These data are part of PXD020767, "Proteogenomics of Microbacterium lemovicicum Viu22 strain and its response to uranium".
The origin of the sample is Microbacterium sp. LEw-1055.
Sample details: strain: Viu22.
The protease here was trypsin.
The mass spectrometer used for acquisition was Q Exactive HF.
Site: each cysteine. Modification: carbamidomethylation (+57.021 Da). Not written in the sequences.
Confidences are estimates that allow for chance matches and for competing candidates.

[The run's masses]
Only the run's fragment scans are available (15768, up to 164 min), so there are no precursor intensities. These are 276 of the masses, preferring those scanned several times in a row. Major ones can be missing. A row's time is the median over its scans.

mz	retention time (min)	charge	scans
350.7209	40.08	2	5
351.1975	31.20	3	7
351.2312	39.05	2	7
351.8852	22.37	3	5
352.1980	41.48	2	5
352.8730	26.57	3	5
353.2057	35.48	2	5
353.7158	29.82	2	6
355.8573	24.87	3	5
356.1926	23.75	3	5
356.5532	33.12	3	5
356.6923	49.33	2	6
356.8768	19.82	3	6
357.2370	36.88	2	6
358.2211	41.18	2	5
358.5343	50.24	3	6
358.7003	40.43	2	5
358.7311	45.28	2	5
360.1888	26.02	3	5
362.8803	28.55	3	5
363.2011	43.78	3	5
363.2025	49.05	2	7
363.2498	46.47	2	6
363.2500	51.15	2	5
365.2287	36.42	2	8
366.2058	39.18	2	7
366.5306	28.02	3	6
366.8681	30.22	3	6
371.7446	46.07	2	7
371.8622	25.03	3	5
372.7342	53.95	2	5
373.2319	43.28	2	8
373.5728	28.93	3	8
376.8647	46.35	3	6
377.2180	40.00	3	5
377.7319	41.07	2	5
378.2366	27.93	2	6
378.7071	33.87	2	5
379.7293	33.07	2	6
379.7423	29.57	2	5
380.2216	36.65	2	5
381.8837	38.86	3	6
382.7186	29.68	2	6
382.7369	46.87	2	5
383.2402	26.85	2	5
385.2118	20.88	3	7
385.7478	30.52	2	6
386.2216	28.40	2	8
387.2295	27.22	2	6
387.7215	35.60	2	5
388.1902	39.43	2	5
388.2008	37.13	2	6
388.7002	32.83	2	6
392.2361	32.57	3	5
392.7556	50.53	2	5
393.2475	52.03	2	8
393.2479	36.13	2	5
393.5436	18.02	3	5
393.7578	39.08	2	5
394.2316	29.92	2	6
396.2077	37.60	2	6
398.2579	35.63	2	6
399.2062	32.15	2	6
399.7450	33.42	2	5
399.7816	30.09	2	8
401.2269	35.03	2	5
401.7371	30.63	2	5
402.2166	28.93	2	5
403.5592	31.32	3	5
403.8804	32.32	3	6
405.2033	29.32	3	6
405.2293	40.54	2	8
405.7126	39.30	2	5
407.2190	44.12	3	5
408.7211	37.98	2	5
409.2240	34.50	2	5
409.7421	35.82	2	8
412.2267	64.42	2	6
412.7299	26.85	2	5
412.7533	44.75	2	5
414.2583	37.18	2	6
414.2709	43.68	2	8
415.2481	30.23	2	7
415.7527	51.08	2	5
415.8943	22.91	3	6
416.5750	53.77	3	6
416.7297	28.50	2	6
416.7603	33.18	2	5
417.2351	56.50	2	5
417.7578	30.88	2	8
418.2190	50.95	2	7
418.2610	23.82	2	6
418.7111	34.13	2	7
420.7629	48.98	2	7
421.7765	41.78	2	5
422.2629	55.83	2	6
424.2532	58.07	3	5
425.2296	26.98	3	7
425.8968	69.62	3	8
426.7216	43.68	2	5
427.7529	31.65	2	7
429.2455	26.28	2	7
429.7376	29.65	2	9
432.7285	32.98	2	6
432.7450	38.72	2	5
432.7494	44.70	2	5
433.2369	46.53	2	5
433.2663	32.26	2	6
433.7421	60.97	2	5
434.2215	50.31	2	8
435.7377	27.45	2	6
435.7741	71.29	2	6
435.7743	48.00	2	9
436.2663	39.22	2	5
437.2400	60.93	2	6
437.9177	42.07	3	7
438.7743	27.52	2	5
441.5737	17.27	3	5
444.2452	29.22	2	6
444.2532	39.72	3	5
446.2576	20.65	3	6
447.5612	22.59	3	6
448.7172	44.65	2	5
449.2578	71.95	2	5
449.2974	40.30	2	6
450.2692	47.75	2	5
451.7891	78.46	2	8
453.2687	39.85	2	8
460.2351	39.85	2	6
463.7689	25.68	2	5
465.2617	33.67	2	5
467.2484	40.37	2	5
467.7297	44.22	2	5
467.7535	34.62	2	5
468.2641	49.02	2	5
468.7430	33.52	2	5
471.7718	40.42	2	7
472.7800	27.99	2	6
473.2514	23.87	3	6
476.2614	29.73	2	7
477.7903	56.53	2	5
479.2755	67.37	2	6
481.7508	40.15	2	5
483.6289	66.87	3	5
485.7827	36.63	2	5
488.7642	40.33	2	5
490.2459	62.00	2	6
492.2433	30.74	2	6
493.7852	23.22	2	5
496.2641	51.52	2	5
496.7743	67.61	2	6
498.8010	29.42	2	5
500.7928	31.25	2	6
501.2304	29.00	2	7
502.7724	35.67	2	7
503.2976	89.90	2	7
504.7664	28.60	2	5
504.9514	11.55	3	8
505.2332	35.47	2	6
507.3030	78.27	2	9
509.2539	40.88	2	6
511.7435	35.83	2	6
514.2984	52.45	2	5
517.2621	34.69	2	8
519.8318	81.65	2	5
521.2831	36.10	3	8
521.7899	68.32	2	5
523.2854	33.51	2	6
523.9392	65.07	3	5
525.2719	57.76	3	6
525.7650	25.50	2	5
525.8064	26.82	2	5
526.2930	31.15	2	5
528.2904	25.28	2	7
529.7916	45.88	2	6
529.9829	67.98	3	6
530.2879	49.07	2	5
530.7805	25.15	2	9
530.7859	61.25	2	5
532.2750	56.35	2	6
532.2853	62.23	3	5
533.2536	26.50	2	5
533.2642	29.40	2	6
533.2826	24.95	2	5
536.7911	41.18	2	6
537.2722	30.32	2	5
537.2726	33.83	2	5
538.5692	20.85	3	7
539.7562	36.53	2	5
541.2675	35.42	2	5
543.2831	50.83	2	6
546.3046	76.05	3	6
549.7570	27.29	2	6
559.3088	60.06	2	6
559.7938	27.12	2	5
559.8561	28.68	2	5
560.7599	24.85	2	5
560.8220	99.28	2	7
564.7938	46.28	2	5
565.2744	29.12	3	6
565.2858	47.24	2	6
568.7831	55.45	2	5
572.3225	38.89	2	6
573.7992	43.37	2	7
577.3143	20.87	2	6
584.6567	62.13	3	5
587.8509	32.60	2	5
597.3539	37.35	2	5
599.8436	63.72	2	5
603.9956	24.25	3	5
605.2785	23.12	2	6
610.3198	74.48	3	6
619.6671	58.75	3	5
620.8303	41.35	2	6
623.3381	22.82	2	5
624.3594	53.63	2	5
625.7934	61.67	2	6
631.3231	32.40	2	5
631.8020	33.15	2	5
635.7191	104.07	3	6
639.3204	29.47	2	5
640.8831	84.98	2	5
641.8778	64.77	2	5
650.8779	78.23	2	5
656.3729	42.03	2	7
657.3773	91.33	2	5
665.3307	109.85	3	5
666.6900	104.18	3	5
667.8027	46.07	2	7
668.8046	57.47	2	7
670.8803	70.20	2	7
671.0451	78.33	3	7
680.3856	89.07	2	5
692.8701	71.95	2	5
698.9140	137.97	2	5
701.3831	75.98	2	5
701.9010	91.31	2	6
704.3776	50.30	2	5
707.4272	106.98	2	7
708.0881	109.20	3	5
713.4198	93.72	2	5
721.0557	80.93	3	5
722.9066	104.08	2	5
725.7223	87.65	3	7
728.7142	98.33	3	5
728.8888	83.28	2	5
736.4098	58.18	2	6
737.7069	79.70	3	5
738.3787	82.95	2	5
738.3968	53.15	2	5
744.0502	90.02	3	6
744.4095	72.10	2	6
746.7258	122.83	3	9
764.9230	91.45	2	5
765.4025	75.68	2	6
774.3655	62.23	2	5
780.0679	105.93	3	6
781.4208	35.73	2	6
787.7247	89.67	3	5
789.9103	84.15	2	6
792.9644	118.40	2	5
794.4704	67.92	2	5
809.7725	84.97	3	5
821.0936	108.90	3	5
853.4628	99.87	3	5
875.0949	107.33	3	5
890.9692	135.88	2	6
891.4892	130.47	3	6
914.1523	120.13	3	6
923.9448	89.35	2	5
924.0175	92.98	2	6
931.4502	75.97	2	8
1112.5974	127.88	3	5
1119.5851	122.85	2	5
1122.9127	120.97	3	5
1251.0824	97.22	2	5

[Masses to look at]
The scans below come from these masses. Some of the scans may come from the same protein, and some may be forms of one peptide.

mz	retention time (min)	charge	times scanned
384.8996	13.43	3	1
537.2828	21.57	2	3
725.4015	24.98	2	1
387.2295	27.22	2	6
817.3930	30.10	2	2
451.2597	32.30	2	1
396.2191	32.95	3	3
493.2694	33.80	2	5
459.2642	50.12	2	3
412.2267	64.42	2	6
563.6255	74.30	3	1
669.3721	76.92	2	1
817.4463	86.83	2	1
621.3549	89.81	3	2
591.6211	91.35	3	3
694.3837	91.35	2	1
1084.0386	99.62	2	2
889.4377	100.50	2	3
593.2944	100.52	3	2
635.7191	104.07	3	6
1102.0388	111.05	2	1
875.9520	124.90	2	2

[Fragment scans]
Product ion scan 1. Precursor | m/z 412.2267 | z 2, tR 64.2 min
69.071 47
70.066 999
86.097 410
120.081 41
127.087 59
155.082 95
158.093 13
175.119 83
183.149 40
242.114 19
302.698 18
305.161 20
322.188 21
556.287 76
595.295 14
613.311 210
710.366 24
Best match: IPGSFFR (prob. 99%)
From: Polyribonucleotide nucleotidyltransferase (pnp, A0A147FAR1, Microbacterium testaceum)
Fragment annotation: immonium P at 70.07, immonium L/I at 86.10, immonium F at 120.08, int. PG-CO at 127.09, int. PG at 155.08, y1-NH3 at 158.09, y1 at 175.12, a2 at 183.15, int. PGS at 242.11, y2-NH3 at 305.16, y2 at 322.19, y4 at 556.29, y5-H2O at 595.30, y5 at 613.31, y6 at 710.37

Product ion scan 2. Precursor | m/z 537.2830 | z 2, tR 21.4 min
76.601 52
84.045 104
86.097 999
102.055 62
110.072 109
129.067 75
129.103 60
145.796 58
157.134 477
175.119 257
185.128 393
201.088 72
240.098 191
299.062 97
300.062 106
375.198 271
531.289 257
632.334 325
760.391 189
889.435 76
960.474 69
Best match: LAEQTGVAER (prob. 99%)
Fragment annotation: immonium E-H2O at 84.05, immonium L/I at 86.10, immonium E at 102.06, a2 at 157.13, y1 at 175.12, b2 at 185.13, int. AE at 201.09, y3 at 375.20, y5 at 531.29, y6 at 632.33, y7 at 760.39, y8 at 889.44, y9 at 960.47

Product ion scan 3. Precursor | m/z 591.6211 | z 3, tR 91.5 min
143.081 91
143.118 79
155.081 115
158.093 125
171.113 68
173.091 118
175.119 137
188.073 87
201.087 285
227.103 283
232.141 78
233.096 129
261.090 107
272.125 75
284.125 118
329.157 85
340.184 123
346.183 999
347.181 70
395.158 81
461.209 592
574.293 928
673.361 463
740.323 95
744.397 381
Best match: MEGPEITAAEAVLDNGR (prob. 99%)
From: Polyribonucleotide nucleotidyltransferase (pnp, A0A147FAR1, Microbacterium testaceum)
Fragment annotation: int. AA at 143.08, int. AV-CO at 143.12, int. GP at 155.08, y1-NH3 at 158.09, int. AV at 171.11, int. TA at 173.09, y1 at 175.12, int. AE at 201.09, int. PE at 227.10, y2 at 232.14, a2 at 233.10, b2 at 261.09, int. AAE at 272.13, int. EGP at 284.13, y3-NH3 at 329.16, int. PEI at 340.18, y3 at 346.18, y4 at 461.21, y5 at 574.29, y6 at 673.36, b7-H2O at 740.32, y7 at 744.40

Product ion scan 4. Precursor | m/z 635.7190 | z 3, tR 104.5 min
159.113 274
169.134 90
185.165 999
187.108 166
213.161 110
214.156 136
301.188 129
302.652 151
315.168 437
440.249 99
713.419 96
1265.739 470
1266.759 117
Best match: VISVQIPVDKIGELIGPK (prob. 60%)
From: Polyribonucleotide nucleotidyltransferase (pnp, A0A147FAR1, Microbacterium testaceum), if the peptide is right
Fragment annotation: int. SV-CO at 159.11, a2 at 185.17, int. SV at 187.11, b2 at 213.16, y3 at 301.19, int. SVQ at 315.17, int. PVDK at 440.25, y7 at 713.42, y12 at 1265.74

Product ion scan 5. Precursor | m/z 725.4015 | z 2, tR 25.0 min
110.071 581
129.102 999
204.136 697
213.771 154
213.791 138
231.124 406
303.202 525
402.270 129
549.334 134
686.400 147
Best match: VDKHANVHFVVGK (prob. 90%)
From: Large ribosomal subunit protein uL1 (rplA, A0A2T7WYB0, Microbacterium testaceum)
Fragment annotation: immonium H at 110.07, y1-H2O at 129.10, y2 at 204.14, y3 at 303.20, y4 at 402.27, y5 at 549.33, y6 at 686.40

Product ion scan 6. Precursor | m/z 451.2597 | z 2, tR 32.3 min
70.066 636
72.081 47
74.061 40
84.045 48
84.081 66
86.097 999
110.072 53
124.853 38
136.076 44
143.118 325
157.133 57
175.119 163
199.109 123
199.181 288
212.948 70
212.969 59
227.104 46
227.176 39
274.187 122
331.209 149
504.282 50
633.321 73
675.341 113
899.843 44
Best match: LLTQDGVR (prob. 98%)
Fragment annotation: immonium V at 72.08, immonium T at 74.06, immonium Q-NH3 at 84.05, immonium L/I at 86.10, y1 at 175.12, a2 at 199.18, b2 at 227.18, y2 at 274.19, y3 at 331.21, y6 at 675.34

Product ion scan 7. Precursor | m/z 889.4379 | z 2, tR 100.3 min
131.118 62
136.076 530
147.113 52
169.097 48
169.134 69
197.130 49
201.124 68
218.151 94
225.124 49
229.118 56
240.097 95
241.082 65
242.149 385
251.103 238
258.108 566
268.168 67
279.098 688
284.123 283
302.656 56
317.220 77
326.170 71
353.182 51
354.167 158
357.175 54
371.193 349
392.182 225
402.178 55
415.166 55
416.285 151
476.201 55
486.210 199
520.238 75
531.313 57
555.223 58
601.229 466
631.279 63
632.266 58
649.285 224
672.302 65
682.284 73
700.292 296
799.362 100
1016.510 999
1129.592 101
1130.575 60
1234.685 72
Best match: YDIQEIPADMADVVAK (prob. 99%)
Fragment annotation: immonium Y at 136.08, y1 at 147.11, int. PA at 169.10, y2-NH3 at 201.12, y2 at 218.15, int. DI at 229.12, int. QE-H2O at 240.10, int. IQ at 242.15, a2 at 251.10, int. QE at 258.11, b2 at 279.10, int. PAD at 284.12, y3 at 317.22, int. IQE-H2O at 353.18, int. DIQ at 357.18, int. IQE at 371.19, b3 at 392.18, int. PADM at 415.17, y4 at 416.29, b4 at 520.24, y5 at 531.31, int. PADMAD at 601.23, b5-H2O at 631.28, b5 at 649.29, y10 at 1016.51, y11 at 1129.59

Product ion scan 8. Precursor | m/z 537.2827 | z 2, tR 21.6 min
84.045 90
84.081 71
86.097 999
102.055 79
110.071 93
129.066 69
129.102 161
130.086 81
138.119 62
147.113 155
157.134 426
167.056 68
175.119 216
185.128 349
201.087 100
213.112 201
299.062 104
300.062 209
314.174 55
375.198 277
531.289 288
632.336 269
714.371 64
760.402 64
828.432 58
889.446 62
Same precursor as scan 2 and at about the same time. Recurring here: scan 2's b2, y1, y3, y5, y6, y7 and y8.
Best match: LAEQTGVAER (prob. 99%)
Fragment annotation: immonium E-H2O at 84.05, immonium L/I at 86.10, immonium E at 102.06, a2 at 157.13, y1 at 175.12, b2 at 185.13, int. AE at 201.09, b3 at 314.17, y3 at 375.20, y5 at 531.29, y6 at 632.34, y7 at 760.40, y8 at 889.45

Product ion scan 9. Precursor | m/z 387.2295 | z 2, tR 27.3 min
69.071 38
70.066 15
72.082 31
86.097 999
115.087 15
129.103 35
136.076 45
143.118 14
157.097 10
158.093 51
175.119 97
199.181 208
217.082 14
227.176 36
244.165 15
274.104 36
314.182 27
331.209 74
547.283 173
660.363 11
Best match: ILSEGVR (prob. 99%)
From: Polyribonucleotide nucleotidyltransferase (pnp, A0A147FAR1, Microbacterium testaceum)
Fragment annotation: immonium V at 72.08, immonium L/I at 86.10, int. GV-CO at 129.10, int. GV at 157.10, y1-NH3 at 158.09, y1 at 175.12, a2 at 199.18, int. SE at 217.08, b2 at 227.18, int. SEG at 274.10, y3-NH3 at 314.18, y3 at 331.21, y5 at 547.28, y6 at 660.36

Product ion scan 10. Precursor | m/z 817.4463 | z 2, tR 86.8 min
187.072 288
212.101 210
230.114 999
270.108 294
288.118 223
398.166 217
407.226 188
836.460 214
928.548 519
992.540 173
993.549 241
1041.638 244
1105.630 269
Best match: GETQILGVTTLNM(ox)LK (prob. 90%)
From: Polyribonucleotide nucleotidyltransferase (pnp, A0A147FAR1, Microbacterium testaceum)
Fragment annotation: b2 at 187.07, int. TQ-H2O at 212.10, int. TQ at 230.11, b3-H2O at 270.11, b3 at 288.12, b4-H2O at 398.17, y3 at 407.23, y7 at 836.46, y9-CH4SO at 928.55, y9 at 992.54, y10 at 1105.63

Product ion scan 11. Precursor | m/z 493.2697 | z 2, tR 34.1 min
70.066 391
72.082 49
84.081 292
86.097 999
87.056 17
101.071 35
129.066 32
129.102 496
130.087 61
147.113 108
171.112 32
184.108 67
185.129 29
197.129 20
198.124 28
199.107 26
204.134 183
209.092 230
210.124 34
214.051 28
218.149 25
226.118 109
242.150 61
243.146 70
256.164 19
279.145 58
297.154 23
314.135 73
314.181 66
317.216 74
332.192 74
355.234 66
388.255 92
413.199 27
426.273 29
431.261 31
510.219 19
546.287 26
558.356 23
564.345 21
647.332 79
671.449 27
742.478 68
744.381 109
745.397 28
Best match: GALPTDVNAK (prob. 99%)
Fragment annotation: immonium P at 70.07, immonium V at 72.08, immonium K-NH3 at 84.08, immonium L/I at 86.10, immonium N at 87.06, a2 at 101.07, b2 at 129.07, y1-H2O at 129.10, y1-NH3 at 130.09, y1 at 147.11, int. PT-CO at 171.11, int. AL at 185.13, int. PT at 199.11, y2 at 218.15, b3 at 242.15, int. PTD at 314.14, y3 at 332.19, int. PTDV at 413.20, y4 at 431.26, y5 at 546.29, y6 at 647.33, y7 at 744.38
Further peaks fit a co-eluting peptide: NKALAVALGK/2 at m/z 492.81, with y2 at 204.13, b2 at 243.15, b3 at 314.18, y3 at 317.22, y4 at 388.26, y6 at 558.36, y8 at 742.48

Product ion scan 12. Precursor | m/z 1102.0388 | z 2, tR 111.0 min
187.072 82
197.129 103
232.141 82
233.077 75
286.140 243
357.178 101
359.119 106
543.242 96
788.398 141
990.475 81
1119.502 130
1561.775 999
Best match: ALGDADVPVFVESDQEWLGR (prob. 90%)
Fragment annotation: int. DA at 187.07, int. VP at 197.13, y2 at 232.14, int. LGD at 286.14, b4 at 357.18, int. GDAD at 359.12, b6 at 543.24, y6 at 788.40, y8 at 990.48, y9 at 1119.50, y13 at 1561.78

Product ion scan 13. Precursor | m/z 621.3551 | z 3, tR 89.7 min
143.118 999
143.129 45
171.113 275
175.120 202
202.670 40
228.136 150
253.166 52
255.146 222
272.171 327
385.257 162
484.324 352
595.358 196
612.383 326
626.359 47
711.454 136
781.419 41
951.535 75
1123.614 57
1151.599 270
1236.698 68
Best match: GLADIRPLDAEVQVIPR (prob. 99%)
From: Polyribonucleotide nucleotidyltransferase (pnp, A0A147FAR1, Microbacterium testaceum)
Fragment annotation: a2 at 143.12, b2 at 171.11, y1 at 175.12, int. VQ at 228.14, y2-NH3 at 255.15, y2 at 272.17, y3 at 385.26, y4 at 484.32, y5-NH3 at 595.36, y5 at 612.38, b6 at 626.36, y6 at 711.45, b9 at 951.54, a11 at 1123.61, b11 at 1151.60, y11 at 1236.70

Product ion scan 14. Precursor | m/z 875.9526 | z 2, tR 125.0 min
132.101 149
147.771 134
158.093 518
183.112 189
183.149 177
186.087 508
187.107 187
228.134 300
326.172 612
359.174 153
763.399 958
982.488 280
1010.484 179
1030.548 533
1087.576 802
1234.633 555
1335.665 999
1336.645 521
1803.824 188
Best match: GAVSTTFGPGIPLDVNAL + a sodium ion in place of a proton (+21.982 Da) (site open) (prob. 40%)
From: Large ribosomal subunit protein uL1 (rplA, A0A2T7WYB0, Microbacterium testaceum), if the peptide is right
Fragment annotation: y1 at 132.10, int. NA-CO at 158.09, int. NA at 186.09, int. VS at 187.11, b3 at 228.13, int. FGPG at 359.17, y7 at 763.40, y10 at 1030.55, y11 at 1087.58, y12 at 1234.63, b14 at 1335.67

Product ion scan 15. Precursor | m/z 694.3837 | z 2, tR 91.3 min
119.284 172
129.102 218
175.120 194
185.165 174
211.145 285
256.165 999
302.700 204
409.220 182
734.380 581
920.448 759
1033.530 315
Best match: VGVVIGEPLDFSR (prob. 99%)
Fragment annotation: a2 at 129.10, y1 at 175.12, int. PL at 211.15, b3 at 256.17, y3 at 409.22, y6 at 734.38, y8 at 920.45, y9 at 1033.53

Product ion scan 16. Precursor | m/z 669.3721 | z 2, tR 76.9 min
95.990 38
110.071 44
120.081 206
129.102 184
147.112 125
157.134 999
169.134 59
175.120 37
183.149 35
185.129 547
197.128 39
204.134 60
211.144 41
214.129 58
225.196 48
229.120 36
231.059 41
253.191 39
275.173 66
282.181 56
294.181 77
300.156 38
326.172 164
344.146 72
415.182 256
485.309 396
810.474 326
Best match: AIDDIPVEPLAGK (prob. 99%)
Fragment annotation: y1-H2O at 129.10, y1 at 147.11, a2 at 157.13, int. PV-CO at 169.13, int. IP-CO at 183.15, b2 at 185.13, int. PV at 197.13, y2 at 204.13, int. IP at 211.14, int. ID at 229.12, int. DD at 231.06, y3 at 275.17, int. PLA at 282.18, b3 at 300.16, int. DIP at 326.17, int. IDD at 344.15, b4 at 415.18, y5 at 485.31, y8 at 810.47

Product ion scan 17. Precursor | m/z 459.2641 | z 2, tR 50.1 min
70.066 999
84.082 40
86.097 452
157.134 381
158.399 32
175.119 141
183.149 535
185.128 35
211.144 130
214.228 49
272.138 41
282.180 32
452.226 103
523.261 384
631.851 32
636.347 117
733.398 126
Best match: ALPLAYNR (prob. 99%)
Fragment annotation: immonium P at 70.07, immonium L/I at 86.10, a2 at 157.13, y1 at 175.12, int. LP-CO at 183.15, b2 at 185.13, int. LP at 211.14, y2-NH3 at 272.14, b3 at 282.18, y3 at 452.23, y4 at 523.26, y5 at 636.35, y6 at 733.40

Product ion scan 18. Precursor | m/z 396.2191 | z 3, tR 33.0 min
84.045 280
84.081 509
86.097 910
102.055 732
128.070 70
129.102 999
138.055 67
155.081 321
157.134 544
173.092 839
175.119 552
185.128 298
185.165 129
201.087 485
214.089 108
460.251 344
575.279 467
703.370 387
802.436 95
Best match: AEALVKDAVDR (prob. 99%)
Fragment annotation: immonium E-H2O at 84.05, immonium K-NH3 at 84.08, immonium L/I at 86.10, immonium E at 102.06, int. AL-CO at 157.13, a2 at 173.09, y1 at 175.12, int. AL at 185.13, b2 at 201.09, y4 at 460.25, y5 at 575.28, y6 at 703.37, y7 at 802.44

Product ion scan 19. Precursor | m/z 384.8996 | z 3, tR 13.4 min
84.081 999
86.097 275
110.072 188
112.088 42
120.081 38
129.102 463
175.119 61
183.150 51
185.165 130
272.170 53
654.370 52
Best match: KVIGTPERPR (prob. 90%)
Fragment annotation: immonium K-NH3 at 84.08, immonium L/I at 86.10, immonium R-NH3 at 112.09, y1 at 175.12, y2 at 272.17, y5 at 654.37

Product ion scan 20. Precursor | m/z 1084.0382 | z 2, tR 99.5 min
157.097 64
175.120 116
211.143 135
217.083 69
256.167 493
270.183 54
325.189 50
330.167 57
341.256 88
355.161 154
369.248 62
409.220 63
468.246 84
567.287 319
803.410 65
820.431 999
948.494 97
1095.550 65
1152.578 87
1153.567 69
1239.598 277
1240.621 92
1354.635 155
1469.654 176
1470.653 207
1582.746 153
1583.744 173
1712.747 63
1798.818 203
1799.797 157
Best match: VGVISELDDSGFQPGVSASFR (prob. 99%)
Fragment annotation: b2 at 157.10, y1 at 175.12, int. SE at 217.08, b3 at 256.17, int. ISE at 330.17, a4 at 341.26, b4 at 369.25, y3 at 409.22, y5 at 567.29, y8-NH3 at 803.41, y8 at 820.43, y9 at 948.49, y10 at 1095.55, y11 at 1152.58, y12 at 1239.60, y13 at 1354.64, y14 at 1469.65, y14 13C at 1470.65, y15 at 1582.75, b16-NH3 at 1583.74, y17 at 1798.82

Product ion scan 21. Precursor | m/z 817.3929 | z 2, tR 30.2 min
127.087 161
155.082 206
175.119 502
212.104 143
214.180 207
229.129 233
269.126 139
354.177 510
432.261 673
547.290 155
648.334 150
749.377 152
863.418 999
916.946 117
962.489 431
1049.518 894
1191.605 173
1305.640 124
Best match: unassigned

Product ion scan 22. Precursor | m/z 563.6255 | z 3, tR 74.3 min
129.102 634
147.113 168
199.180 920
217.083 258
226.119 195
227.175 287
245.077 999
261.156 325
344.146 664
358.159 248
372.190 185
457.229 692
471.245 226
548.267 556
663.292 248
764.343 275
Best match: IIDEVLIETDGTENK (prob. 99%)
Fragment annotation: y1-H2O at 129.10, y1 at 147.11, a2 at 199.18, int. TD at 217.08, b2 at 227.18, int. DE at 245.08, y2 at 261.16, int. DEV at 344.15, int. IDE at 358.16, y3-H2O at 372.19, int. IDEV at 457.23, b4 at 471.25, y5 at 548.27, y6 at 663.29, y7 at 764.34

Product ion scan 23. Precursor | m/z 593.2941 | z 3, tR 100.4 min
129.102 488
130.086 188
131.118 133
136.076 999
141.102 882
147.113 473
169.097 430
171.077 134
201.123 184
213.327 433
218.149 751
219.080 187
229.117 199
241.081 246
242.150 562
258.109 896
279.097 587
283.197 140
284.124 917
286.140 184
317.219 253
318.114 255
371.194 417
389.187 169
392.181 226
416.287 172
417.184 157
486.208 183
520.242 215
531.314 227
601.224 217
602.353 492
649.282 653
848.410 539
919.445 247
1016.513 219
The same neutral mass as scan 7, at another charge and at about the same time. Recurring here: that scan's b4, b5, y1, y2, y3, y4, y5 and y10.
Best match: YDIQEIPADMADVVAK (prob. 99%)
Fragment annotation: y1-H2O at 129.10, y1-NH3 at 130.09, immonium Y at 136.08, int. PA-CO at 141.10, y1 at 147.11, int. PA at 169.10, y2-NH3 at 201.12, y2 at 218.15, int. DI at 229.12, int. IQ at 242.15, int. QE at 258.11, b2 at 279.10, int. PAD at 284.12, int. ADV at 286.14, y3 at 317.22, int. ADM at 318.11, int. IQE at 371.19, b3 at 392.18, y4 at 416.29, b4 at 520.24, y5 at 531.31, y6 at 602.35, b5 at 649.28, y8 at 848.41, y9 at 919.45, y10 at 1016.51

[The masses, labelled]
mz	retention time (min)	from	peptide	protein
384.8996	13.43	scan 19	KVIGTPERPR	-
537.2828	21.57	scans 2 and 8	LAEQTGVAER	-
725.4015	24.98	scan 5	VDKHANVHFVVGK	rplA
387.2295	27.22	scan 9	ILSEGVR	pnp
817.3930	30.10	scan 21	unlabelled	-
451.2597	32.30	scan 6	LLTQDGVR	-
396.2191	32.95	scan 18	AEALVKDAVDR	-
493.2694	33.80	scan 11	GALPTDVNAK	-
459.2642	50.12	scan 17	ALPLAYNR	-
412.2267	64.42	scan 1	IPGSFFR	pnp
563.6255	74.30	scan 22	IIDEVLIETDGTENK	-
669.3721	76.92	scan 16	AIDDIPVEPLAGK	-
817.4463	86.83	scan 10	GETQILGVTTLNM(ox)LK	pnp
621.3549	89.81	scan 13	GLADIRPLDAEVQVIPR	pnp
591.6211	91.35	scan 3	MEGPEITAAEAVLDNGR	pnp
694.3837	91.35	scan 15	VGVVIGEPLDFSR	-
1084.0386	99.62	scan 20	VGVISELDDSGFQPGVSASFR	-
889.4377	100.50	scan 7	YDIQEIPADMADVVAK	-
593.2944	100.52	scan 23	YDIQEIPADMADVVAK	-
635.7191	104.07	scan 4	VISVQIPVDKIGELIGPK (uncertain)	pnp, if the peptide is right
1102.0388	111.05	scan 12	ALGDADVPVFVESDQEWLGR	-
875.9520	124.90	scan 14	GAVSTTFGPGIPLDVNAL with a sodium ion in place of a proton (+21.982 Da); the site is not settled (only a guess)	rplA, if the peptide is right

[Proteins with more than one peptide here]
- Scans 1, 3, 9, 10 and 13: 5 peptides of Polyribonucleotide nucleotidyltransferase (pnp, A0A147FAR1, Microbacterium testaceum). These scans cover residues 1-17, 81-87, 346-352, 357-373 and 383-397 of its 765 residues. Scan 4 may belong here too.